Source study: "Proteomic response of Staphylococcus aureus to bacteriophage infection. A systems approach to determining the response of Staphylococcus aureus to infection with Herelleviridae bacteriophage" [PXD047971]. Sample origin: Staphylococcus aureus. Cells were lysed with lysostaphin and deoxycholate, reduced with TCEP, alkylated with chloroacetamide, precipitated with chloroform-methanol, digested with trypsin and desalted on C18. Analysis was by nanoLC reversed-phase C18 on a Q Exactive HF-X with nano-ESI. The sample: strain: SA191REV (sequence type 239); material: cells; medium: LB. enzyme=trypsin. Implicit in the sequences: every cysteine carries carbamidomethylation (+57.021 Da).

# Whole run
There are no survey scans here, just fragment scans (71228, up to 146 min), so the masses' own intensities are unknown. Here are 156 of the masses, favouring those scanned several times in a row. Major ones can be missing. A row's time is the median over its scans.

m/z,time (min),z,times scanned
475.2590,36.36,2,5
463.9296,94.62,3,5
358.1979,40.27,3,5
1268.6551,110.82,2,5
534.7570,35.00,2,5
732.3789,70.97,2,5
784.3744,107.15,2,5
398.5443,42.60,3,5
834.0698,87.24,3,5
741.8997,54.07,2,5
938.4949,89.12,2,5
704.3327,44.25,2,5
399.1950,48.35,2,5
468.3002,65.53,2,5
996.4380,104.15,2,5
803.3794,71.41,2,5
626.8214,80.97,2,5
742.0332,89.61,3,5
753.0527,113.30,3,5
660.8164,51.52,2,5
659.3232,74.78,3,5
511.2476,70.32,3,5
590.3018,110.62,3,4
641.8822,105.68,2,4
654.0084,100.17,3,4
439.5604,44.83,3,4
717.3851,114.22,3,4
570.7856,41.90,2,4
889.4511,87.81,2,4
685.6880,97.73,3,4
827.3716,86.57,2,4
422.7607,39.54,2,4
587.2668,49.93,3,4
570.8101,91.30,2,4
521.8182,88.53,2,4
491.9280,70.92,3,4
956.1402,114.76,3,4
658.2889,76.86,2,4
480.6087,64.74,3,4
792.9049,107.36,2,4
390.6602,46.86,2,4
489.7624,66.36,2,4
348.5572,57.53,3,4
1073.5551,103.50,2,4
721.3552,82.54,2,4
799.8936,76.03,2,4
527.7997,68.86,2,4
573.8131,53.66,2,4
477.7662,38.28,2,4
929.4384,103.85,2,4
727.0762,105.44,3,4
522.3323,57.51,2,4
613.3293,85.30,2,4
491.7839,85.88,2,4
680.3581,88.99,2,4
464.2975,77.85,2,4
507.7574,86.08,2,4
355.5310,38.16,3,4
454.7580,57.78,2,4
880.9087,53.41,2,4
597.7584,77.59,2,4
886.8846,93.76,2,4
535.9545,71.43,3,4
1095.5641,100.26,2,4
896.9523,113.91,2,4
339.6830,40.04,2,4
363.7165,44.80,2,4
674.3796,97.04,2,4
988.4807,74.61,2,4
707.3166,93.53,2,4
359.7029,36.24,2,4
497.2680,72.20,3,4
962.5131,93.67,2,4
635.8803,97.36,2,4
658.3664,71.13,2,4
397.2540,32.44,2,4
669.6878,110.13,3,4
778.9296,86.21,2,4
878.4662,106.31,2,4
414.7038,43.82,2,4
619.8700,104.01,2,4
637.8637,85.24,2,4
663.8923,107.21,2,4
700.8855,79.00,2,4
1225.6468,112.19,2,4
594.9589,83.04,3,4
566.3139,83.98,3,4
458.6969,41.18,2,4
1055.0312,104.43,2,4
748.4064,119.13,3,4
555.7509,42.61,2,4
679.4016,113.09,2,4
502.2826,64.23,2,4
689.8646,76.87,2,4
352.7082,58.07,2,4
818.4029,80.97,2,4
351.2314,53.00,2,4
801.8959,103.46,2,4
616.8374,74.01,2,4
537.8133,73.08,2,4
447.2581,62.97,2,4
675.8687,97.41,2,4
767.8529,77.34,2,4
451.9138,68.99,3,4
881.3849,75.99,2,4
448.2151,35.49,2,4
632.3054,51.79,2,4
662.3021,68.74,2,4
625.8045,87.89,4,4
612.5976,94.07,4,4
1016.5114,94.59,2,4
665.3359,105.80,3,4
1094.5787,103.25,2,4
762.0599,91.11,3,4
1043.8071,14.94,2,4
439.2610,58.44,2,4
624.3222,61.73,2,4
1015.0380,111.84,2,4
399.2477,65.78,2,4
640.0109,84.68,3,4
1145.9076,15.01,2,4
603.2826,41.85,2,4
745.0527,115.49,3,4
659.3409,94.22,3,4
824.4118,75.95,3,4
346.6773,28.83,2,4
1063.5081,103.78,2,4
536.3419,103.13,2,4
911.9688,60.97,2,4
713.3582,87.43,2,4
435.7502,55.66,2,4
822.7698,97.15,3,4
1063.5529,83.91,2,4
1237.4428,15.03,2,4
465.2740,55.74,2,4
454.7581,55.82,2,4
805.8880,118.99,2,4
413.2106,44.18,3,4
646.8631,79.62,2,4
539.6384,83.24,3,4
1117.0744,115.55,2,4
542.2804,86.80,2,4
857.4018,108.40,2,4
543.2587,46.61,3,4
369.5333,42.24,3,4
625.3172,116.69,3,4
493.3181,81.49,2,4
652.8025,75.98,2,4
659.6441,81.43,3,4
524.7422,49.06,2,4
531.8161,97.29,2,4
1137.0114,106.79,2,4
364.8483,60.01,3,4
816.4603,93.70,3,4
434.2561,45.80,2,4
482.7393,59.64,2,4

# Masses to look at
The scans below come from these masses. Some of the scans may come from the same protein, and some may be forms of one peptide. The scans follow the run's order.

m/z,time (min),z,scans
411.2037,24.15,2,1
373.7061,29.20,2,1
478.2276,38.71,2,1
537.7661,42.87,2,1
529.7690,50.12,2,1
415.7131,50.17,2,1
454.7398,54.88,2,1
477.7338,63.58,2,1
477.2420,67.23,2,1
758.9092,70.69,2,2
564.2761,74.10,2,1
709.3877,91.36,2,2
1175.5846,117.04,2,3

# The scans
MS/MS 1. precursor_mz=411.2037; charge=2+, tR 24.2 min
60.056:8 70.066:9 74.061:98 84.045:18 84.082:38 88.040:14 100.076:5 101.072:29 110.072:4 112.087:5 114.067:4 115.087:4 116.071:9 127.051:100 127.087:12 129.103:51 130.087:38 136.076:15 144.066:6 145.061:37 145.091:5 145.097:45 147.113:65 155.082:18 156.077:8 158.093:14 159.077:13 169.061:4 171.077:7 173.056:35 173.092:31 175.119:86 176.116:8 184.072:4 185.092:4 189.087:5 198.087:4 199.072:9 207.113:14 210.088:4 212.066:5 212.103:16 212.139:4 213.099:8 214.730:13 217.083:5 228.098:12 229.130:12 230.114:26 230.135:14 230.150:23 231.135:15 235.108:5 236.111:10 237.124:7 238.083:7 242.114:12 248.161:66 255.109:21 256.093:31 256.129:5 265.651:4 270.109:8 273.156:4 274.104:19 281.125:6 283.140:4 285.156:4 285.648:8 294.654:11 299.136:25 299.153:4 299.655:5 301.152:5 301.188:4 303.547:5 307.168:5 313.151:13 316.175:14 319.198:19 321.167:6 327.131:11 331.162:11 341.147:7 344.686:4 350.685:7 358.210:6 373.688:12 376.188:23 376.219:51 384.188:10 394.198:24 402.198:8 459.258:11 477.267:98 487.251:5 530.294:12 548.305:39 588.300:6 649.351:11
Explained peaks: 147.113 is y1; 248.161 is y2; 319.198 is y3; 376.219 is y4; 477.267 is y5; 548.305 is y6; 649.351 is y7; 173.056 is b2; 274.104 is b3; 129.103 is y1-H2O; 130.087 is y1-NH3; 230.150 is y2-H2O; 231.135 is y2-NH3; 301.188 is y3-H2O; 358.210 is y4-H2O; 459.258 is y5-H2O; 230.135 is y5-H2O++; 530.294 is y6-H2O; 265.651 is y6-H2O++; 316.175 is y7-H2O++; 373.688 is y8-H2O++; 256.093 is b3-H2O; 327.131 is b4-H2O; 145.061 is a2; 402.198 is parent-H2O++; 212.103 is internal ATG-H2O; 230.114 is internal ATG; 301.152 is internal ATGA; 331.162 is internal TATG; 74.061 is imm T; 84.082 is imm K-NH3; 88.040 is imm D
Potential peptides:
* GDTATGATK [very high]
Protein: Elongation factor P (efp, P64038)

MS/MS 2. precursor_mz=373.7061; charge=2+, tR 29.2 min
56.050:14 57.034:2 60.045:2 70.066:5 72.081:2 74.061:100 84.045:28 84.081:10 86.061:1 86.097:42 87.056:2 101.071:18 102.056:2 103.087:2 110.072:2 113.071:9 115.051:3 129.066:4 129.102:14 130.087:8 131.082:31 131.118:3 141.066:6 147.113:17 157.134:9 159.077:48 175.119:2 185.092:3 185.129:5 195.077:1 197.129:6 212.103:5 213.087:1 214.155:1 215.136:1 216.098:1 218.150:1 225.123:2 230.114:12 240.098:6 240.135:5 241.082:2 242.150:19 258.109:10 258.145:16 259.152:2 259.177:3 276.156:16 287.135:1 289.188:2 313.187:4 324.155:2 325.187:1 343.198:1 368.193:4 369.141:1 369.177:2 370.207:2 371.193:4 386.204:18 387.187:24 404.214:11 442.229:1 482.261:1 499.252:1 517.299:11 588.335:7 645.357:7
Explained peaks: 147.113 is y1; 276.156 is y2; 404.214 is y3; 517.299 is y4; 259.152 is y4++; 588.335 is y5; 645.357 is y6; 159.077 is b2; 230.114 is b3; 343.198 is b4; 129.102 is y1-H2O; 130.087 is y1-NH3; 258.145 is y2-H2O; 386.204 is y3-H2O; 387.187 is y3-NH3; 141.066 is b2-H2O; 212.103 is b3-H2O; 325.187 is b4-H2O; 74.061 is a1; 131.082 is a2; 129.066 is internal GA; 157.134 is internal AI-CO; 185.129 is internal AI; 214.155 is internal IQ-CO; 240.098 is internal QE-H2O; 242.150 is internal IQ; 258.109 is internal QE; 313.187 is internal AIQ; 370.207 is internal GAIQ; 371.193 is internal IQE; 442.229 is internal AIQE; 84.045 is imm E-H2O; 84.081 is imm K-NH3; 86.097 is imm L/I; 101.071 is imm Q; 102.056 is imm E
Potential peptides:
* TGAIQEK [very high]
Protein: Elongation factor P (efp, P64038)

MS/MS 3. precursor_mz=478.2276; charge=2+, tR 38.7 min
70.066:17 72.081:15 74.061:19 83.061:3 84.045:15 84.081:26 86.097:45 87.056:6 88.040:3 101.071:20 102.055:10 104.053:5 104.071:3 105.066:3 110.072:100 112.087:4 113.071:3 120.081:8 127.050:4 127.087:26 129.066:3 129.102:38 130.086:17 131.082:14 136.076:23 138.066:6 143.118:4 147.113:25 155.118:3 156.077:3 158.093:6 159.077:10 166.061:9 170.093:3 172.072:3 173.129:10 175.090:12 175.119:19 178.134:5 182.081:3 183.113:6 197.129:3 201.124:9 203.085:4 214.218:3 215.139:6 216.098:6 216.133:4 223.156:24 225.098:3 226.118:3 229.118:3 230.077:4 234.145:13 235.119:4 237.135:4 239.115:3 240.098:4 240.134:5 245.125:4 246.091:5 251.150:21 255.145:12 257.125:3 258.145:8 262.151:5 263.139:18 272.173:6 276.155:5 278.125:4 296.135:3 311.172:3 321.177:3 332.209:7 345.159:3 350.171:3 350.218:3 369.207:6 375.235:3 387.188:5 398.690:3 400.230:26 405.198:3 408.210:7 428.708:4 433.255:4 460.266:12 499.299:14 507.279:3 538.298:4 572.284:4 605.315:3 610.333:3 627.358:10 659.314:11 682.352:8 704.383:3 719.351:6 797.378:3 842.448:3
Explained peaks: 175.119 is y1; 262.151 is y2; 375.235 is y3; 538.298 is y4; 682.352 is y6; 797.378 is y7; 159.077 is b2; 158.093 is y1-NH3; 245.125 is y2-NH3; 74.061 is a1; 131.082 is a2; 86.097 is imm L/I; 88.040 is imm D; 112.087 is imm R-NH3; 136.076 is imm Y
Potential peptides:
* TGDGSYISR [high]
Protein: Elongation factor P (efp, P64038)

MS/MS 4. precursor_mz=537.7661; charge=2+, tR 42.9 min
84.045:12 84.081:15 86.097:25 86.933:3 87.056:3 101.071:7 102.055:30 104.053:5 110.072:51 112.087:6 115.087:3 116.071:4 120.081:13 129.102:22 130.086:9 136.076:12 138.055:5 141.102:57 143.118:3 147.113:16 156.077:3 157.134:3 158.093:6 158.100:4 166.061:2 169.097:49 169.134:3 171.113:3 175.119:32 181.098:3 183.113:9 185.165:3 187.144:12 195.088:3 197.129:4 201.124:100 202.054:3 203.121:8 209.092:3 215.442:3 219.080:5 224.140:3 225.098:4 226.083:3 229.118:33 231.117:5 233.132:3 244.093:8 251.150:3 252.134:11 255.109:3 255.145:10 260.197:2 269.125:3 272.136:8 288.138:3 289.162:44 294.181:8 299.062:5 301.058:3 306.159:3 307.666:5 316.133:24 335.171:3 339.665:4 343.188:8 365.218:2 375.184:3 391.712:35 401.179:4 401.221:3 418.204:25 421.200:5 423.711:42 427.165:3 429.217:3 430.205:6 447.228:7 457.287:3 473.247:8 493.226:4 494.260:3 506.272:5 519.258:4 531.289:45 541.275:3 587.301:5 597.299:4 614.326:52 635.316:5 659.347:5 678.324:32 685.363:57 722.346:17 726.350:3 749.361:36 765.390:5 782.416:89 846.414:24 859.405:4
Explained peaks: 175.119 is y1; 289.162 is y2; 418.204 is y3; 531.289 is y4; 678.324 is y5; 339.665 is y5++; 749.361 is y6; 375.184 is y6++; 846.414 is y7; 423.711 is y7++; 229.118 is b2; 158.093 is y1-NH3; 272.136 is y2-NH3; 401.179 is y3-NH3; 614.326 is y5-CH4SO; 307.666 is y5-CH4SO++; 685.363 is y6-CH4SO; 782.416 is y7-CH4SO; 391.712 is y7-CH4SO++; 201.124 is a2; 316.133 is internal PAM[Oxidation]; 429.217 is internal PAM[Oxidation]I; 84.045 is imm E-H2O; 86.097 is imm L/I; 87.056 is imm N; 102.055 is imm E; 104.053 is imm M; 112.087 is imm R-NH3
Potential peptides:
* VEPAM[Oxidation]IENR [very high]
Protein: Elongation factor P (efp, P64038)

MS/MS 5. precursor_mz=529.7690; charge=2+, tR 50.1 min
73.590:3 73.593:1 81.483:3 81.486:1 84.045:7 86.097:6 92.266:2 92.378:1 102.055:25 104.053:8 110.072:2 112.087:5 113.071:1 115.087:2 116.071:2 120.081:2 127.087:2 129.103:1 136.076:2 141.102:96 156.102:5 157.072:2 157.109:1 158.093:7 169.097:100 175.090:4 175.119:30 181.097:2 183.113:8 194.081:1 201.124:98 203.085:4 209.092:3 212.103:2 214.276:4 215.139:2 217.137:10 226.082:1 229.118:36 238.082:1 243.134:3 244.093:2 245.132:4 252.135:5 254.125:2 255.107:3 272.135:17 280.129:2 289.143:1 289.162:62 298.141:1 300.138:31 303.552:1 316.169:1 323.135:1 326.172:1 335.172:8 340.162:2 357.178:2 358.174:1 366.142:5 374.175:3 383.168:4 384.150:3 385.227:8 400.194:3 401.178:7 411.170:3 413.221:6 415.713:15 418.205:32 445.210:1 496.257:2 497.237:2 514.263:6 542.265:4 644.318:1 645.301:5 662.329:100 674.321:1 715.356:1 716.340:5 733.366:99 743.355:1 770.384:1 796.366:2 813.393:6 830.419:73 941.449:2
Against scan 4, the neutral mass is about 15.99 Da lighter. The peaks in common include that scan's b2, y1, y2 and y3. Shifted by that mass, divided by the ion's charge: scan 4's y5 to 662.329, y6 to 733.366, y7 to 830.419, y7++ to 415.713.
Explained peaks: 175.119 is y1; 289.162 is y2; 418.205 is y3; 662.329 is y5; 733.366 is y6; 830.419 is y7; 415.713 is y7++; 229.118 is b2; 326.172 is b3; 157.109 is y1-H2O; 158.093 is y1-NH3; 272.135 is y2-NH3; 400.194 is y3-H2O; 401.178 is y3-NH3; 514.263 is y4-NH3; 644.318 is y5-H2O; 645.301 is y5-NH3; 715.356 is y6-H2O; 716.340 is y6-NH3; 813.393 is y7-NH3; 941.449 is y8-H2O; 201.124 is a2; 141.102 is internal PA-CO; 169.097 is internal PA; 175.090 is internal AM-CO; 203.085 is internal AM; 215.139 is internal IE-CO; 217.137 is internal MI-CO; 226.082 is internal EN-H2O; 243.134 is internal IE; 244.093 is internal EN; 245.132 is internal MI; 280.129 is internal EPA-H2O; 298.141 is internal EPA; 300.138 is internal PAM; 316.169 is internal AMI; 357.178 is internal IEN; 374.175 is internal MIE; 413.221 is internal PAMI; 445.210 is internal AMIE; 542.265 is internal PAMIE; 84.045 is imm E-H2O; 86.097 is imm L/I; 102.055 is imm E; 104.053 is imm M; 112.087 is imm R-NH3
Potential peptides:
* VEPAMIENR [very high]
Protein: Elongation factor P (efp, P64038)

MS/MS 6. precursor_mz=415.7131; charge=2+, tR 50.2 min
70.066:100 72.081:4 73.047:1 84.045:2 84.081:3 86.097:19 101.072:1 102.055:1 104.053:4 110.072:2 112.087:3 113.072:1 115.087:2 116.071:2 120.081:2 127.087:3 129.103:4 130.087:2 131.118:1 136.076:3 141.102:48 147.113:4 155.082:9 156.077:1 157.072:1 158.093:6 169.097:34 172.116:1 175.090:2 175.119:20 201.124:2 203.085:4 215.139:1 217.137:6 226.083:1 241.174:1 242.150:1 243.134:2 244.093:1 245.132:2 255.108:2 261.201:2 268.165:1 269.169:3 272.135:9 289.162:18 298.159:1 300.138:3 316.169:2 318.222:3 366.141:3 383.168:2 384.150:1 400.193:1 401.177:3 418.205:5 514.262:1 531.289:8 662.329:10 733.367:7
Against scan 5, the neutral mass is about 228.11 Da lighter. The peaks in common include that scan's y1, y2, y3, y5 and y6.
Explained peaks: 175.119 is y1; 289.162 is y2; 418.205 is y3; 531.289 is y4; 662.329 is y5; 733.367 is y6; 169.097 is b2; 300.138 is b3; 158.093 is y1-NH3; 272.135 is y2-NH3; 400.193 is y3-H2O; 401.177 is y3-NH3; 514.262 is y4-NH3; 141.102 is a2; 175.090 is internal AM-CO; 203.085 is internal AM; 215.139 is internal IE-CO; 217.137 is internal MI-CO; 226.083 is internal EN-H2O; 243.134 is internal IE; 244.093 is internal EN; 245.132 is internal MI; 316.169 is internal AMI; 70.066 is imm P; 84.045 is imm E-H2O; 86.097 is imm L/I; 102.055 is imm E; 104.053 is imm M; 112.087 is imm R-NH3
Potential peptides:
* PAMIENR [very high]
Protein: Elongation factor P (efp, P64038)

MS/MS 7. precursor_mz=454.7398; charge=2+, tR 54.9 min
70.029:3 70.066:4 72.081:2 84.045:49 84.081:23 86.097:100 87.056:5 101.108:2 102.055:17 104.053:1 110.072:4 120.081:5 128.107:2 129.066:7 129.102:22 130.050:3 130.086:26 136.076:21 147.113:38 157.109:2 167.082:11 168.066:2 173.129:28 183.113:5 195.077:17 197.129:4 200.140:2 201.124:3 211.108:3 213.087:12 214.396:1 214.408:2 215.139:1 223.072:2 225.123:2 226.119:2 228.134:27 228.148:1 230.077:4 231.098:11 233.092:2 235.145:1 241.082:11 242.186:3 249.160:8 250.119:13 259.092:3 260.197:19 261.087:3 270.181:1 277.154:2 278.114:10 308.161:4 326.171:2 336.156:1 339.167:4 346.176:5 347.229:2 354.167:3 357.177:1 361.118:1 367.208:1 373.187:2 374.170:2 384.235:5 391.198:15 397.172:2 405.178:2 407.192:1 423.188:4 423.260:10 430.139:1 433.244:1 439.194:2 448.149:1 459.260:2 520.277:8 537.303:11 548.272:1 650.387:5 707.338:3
Explained peaks: 147.113 is y1; 260.197 is y2; 423.260 is y3; 537.303 is y4; 650.387 is y5; 259.092 is b2; 129.102 is y1-H2O; 130.086 is y1-NH3; 242.186 is y2-H2O; 520.277 is y4-NH3; 241.082 is b2-H2O; 354.167 is b3-H2O; 102.055 is a1; 231.098 is a2; 200.140 is internal LN-CO; 228.134 is internal LN; 249.160 is internal YL-CO; 250.119 is internal NY-CO; 277.154 is internal YL; 278.114 is internal NY; 339.167 is internal ELN-H2O; 357.177 is internal ELN; 391.198 is internal LNY; 84.045 is imm E-H2O; 84.081 is imm K-NH3; 86.097 is imm L/I; 87.056 is imm N; 101.108 is imm K; 136.076 is imm Y
Potential peptides:
* EELNYLK [very high]
Protein: Elongation factor P (efp, P64038)

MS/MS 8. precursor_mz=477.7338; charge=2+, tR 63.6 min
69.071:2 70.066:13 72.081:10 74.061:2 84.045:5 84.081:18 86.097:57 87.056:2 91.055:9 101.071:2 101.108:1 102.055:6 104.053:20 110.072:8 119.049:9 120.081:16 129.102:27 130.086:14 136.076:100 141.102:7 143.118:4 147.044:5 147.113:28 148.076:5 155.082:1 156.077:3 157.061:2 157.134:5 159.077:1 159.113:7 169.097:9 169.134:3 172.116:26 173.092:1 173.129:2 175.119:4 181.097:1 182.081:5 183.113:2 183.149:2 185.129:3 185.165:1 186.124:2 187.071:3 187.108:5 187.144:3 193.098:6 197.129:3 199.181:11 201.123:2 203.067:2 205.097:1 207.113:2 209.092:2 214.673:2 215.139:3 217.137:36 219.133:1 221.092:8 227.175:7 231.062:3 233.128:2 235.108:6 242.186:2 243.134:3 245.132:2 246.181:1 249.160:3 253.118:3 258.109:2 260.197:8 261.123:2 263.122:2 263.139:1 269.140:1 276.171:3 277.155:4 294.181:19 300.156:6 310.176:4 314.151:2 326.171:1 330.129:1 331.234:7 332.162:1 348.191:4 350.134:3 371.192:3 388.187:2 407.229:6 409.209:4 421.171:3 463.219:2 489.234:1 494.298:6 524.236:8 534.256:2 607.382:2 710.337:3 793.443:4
Explained peaks: 147.113 is y1; 294.181 is y2; 409.209 is y3; 524.236 is y4; 710.337 is y6; 245.132 is b2; 332.162 is b3; 129.102 is y1-H2O; 130.086 is y1-NH3; 276.171 is y2-H2O; 277.155 is y2-NH3; 314.151 is b3-H2O; 217.137 is a2; 330.129 is internal VN[Deamidated]D; 72.081 is imm V; 84.081 is imm K-NH3; 86.097 is imm L/I; 101.108 is imm K; 104.053 is imm M; 120.081 is imm F
Potential peptides:
* MISVN[Deamidated]DFK [very high]
Protein: Elongation factor P (efp, P64038)

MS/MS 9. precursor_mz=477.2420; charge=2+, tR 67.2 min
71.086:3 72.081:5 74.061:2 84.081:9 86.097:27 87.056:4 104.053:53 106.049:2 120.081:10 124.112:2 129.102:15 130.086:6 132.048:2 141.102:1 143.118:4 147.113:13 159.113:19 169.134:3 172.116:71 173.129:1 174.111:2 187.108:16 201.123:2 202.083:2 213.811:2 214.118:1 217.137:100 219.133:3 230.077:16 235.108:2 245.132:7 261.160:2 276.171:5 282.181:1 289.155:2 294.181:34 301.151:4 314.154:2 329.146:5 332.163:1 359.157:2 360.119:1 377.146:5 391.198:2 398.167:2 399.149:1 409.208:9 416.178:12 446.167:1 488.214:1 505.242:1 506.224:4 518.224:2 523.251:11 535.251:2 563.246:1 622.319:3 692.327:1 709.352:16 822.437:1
Relative to scan 8, the neutral mass is about 0.98 Da lighter. Shared peaks include scan 8's b2, b3, y1, y2 and y3. Shifted by that mass: scan 8's y4 to 523.251, y6 to 709.352.
Explained peaks: 147.113 is y1; 294.181 is y2; 409.208 is y3; 523.251 is y4; 622.319 is y5; 709.352 is y6; 822.437 is y7; 245.132 is b2; 332.163 is b3; 129.102 is y1-H2O; 130.086 is y1-NH3; 276.171 is y2-H2O; 391.198 is y3-H2O; 505.242 is y4-H2O; 506.224 is y4-NH3; 692.327 is y6-NH3; 314.154 is b3-H2O; 217.137 is a2; 159.113 is internal SV-CO; 173.129 is internal IS-CO; 187.108 is internal SV; 201.123 is internal IS; 202.083 is internal ND-CO; 214.118 is internal VN; 230.077 is internal ND; 301.151 is internal SVN; 329.146 is internal VND; 377.146 is internal NDF; 416.178 is internal SVND; 72.081 is imm V; 84.081 is imm K-NH3; 86.097 is imm L/I; 87.056 is imm N; 104.053 is imm M; 120.081 is imm F
Potential peptides:
* MISVNDFK [very high]
Protein: Elongation factor P (efp, P64038)

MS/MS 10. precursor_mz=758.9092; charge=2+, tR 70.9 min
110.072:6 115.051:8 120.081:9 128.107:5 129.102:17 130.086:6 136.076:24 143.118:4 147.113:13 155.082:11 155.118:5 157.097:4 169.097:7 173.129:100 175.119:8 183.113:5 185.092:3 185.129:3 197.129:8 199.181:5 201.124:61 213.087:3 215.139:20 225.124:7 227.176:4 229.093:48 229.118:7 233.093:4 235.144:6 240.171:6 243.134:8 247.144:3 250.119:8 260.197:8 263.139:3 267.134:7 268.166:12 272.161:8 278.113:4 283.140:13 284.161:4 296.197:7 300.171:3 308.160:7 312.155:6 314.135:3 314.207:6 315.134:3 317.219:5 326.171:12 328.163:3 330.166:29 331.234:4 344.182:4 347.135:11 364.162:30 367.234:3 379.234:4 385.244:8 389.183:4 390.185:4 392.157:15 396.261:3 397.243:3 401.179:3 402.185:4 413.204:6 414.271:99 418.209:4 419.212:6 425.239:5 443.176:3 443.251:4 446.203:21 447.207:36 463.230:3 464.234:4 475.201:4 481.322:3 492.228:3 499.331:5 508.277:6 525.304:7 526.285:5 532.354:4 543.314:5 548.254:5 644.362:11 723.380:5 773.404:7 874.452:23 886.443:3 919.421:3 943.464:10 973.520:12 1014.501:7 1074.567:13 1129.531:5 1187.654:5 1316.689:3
Explained peaks: 147.113 is y1; 260.197 is y2; 317.219 is y3; 414.271 is y4; 543.314 is y5; 644.362 is y6; 773.404 is y7; 874.452 is y8; 973.520 is y9; 1074.567 is y10; 1187.654 is y11; 1316.689 is y12; 201.124 is b2; 330.166 is b3; 443.251 is b4; 129.102 is y1-H2O; 130.086 is y1-NH3; 396.261 is y4-H2O; 397.243 is y4-NH3; 525.304 is y5-H2O; 183.113 is b2-H2O; 312.155 is b3-H2O; 425.239 is b4-H2O; 526.285 is b5-H2O; 173.129 is a2; 155.082 is internal PG; 197.129 is internal LT-H2O; 215.139 is internal LT; 225.124 is internal EL-H2O; 229.118 is internal VE; 243.134 is internal EL; 268.166 is internal PGI; 296.197 is internal LTV-H2O; 314.207 is internal LTV; 326.171 is internal ELT-H2O; 344.182 is internal ELT
Potential peptides:
* TVELTVTETEPGIK [very high]
Protein: Elongation factor P (efp, P64038)

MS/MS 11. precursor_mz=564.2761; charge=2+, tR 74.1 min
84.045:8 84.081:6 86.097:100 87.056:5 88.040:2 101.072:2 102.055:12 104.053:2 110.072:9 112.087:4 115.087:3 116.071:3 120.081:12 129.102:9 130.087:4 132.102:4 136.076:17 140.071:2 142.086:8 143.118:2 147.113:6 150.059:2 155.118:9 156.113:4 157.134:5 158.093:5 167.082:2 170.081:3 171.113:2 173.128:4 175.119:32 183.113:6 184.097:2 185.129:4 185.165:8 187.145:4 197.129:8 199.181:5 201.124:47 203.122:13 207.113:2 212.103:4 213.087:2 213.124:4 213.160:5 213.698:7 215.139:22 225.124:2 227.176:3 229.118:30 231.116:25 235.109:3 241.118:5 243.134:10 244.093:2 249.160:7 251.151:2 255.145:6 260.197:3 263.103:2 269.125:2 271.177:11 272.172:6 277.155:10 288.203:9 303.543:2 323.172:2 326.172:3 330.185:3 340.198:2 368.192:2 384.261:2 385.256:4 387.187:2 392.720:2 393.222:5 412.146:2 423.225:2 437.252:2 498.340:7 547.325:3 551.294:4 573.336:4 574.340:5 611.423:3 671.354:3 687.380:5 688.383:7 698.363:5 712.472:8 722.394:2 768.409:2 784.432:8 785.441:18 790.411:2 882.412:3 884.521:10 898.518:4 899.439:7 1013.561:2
Explained peaks: -
Potential peptides: no reliable match

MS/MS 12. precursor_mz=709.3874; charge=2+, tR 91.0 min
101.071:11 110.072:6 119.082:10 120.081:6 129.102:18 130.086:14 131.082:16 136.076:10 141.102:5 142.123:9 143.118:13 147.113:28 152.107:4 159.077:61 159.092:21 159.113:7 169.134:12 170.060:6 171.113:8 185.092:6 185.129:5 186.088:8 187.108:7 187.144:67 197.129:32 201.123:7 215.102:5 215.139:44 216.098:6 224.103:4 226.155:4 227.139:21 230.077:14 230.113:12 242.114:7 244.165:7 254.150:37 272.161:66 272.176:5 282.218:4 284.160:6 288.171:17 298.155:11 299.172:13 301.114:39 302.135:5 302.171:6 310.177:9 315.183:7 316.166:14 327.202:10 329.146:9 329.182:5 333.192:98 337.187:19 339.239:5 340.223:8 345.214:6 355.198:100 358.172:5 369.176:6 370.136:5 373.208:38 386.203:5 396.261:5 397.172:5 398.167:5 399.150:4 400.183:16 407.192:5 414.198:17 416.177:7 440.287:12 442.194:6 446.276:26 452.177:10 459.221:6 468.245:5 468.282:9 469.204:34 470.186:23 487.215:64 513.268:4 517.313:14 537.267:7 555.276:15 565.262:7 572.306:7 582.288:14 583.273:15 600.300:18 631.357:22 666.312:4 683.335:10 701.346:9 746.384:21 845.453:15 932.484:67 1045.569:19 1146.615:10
Explained peaks: 147.113 is y1; 333.192 is y2; 446.276 is y3; 517.313 is y4; 631.357 is y5; 746.384 is y6; 845.453 is y7; 932.484 is y8; 1045.569 is y9; 1146.615 is y10; 159.077 is b2; 272.161 is b3; 373.208 is b4; 129.102 is y1-H2O; 130.086 is y1-NH3; 315.183 is y2-H2O; 316.166 is y2-NH3; 254.150 is b3-H2O; 355.198 is b4-H2O; 468.282 is b5-H2O; 131.082 is a2; 244.165 is a3; 345.214 is a4; 143.118 is internal GL-CO; 159.113 is internal SV-CO; 171.113 is internal GL; 185.129 is internal AI; 186.088 is internal NA; 187.108 is internal SV; 187.144 is internal LT-CO; 197.129 is internal LT-H2O; 201.123 is internal IS; 215.102 is internal VD; 215.139 is internal LT; 230.077 is internal DN; 284.160 is internal TIS-H2O; 299.172 is internal NAI; 301.114 is internal DNA; 302.135 is internal SVD; 302.171 is internal TIS; 329.146 is internal VDN; 400.183 is internal VDNA; 414.198 is internal DNAI; 416.177 is internal SVDN; 159.092 is imm W
Potential peptides:
* TGLTISVDNAIWK [very high]
Protein: Elongation factor P (efp, P64038)

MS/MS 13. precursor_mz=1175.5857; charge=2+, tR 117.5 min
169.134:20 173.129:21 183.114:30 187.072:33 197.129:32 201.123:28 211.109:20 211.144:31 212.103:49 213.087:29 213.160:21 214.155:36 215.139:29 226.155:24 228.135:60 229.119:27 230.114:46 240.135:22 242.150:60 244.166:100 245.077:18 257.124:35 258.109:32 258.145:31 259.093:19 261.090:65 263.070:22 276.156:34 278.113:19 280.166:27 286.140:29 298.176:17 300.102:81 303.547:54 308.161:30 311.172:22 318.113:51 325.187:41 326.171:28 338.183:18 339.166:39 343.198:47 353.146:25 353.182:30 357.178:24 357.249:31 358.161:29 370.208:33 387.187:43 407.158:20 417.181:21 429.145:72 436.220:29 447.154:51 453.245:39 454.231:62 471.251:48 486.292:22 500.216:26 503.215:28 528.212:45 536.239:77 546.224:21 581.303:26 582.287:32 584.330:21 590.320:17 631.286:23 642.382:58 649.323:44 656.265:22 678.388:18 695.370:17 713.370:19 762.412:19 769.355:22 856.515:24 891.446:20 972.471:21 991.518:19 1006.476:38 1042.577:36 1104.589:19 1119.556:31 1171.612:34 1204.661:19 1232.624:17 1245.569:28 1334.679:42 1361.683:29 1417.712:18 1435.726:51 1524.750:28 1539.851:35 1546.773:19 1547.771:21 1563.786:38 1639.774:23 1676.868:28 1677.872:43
Explained peaks: 244.166 is y2; 357.249 is y3; 486.292 is y4; 642.382 is y6; 856.515 is y8; 1042.577 is y10; 1171.612 is y11; 1334.679 is y12; 1435.726 is y13; 1563.786 is y14; 1676.868 is y15; 187.072 is b2; 318.113 is b3; 447.154 is b4; 546.224 is b5; 226.155 is y2-H2O; 1417.712 is y13-H2O; 1546.773 is y14-NH3; 300.102 is b3-H2O; 429.145 is b4-H2O; 528.212 is b5-H2O; 656.265 is b6-H2O; 769.355 is b7-H2O; 286.140 is internal GVE; 325.187 is internal IQT-H2O; 339.166 is internal EVQ-H2O; 343.198 is internal IQT; 357.178 is internal EVQ; 370.208 is internal QIQ; 417.181 is internal GMEV; 1547.771 is y14-NH3 13C; 1677.872 is y15 13C
Potential peptides:
* EGMEVQIQTYEGETIGVELPK [high]
Protein: Elongation factor P (efp, P64038)

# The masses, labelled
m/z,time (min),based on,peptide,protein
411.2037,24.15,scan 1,GDTATGATK,efp
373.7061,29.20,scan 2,TGAIQEK,efp
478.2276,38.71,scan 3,TGDGSYISR,efp
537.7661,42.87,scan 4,VEPAM[Oxidation]IENR,efp
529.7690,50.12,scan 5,VEPAMIENR,efp
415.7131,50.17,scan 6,PAMIENR,efp
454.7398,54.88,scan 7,EELNYLK,efp
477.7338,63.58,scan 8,MISVN[Deamidated]DFK,efp
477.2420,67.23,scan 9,MISVNDFK,efp
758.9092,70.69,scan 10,TVELTVTETEPGIK,efp
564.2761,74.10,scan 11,not assigned,-
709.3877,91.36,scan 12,TGLTISVDNAIWK,efp
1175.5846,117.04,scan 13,EGMEVQIQTYEGETIGVELPK,efp

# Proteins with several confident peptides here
- Scans 1, 2, 3, 4, 5, 6, 7, 8, 9, 10, 12 and 13: 10 peptides of Elongation factor P (efp, P64038). These scans cover residues 1-21, 46-52, 60-68, 100-150 and 176-184 of its 185 residues.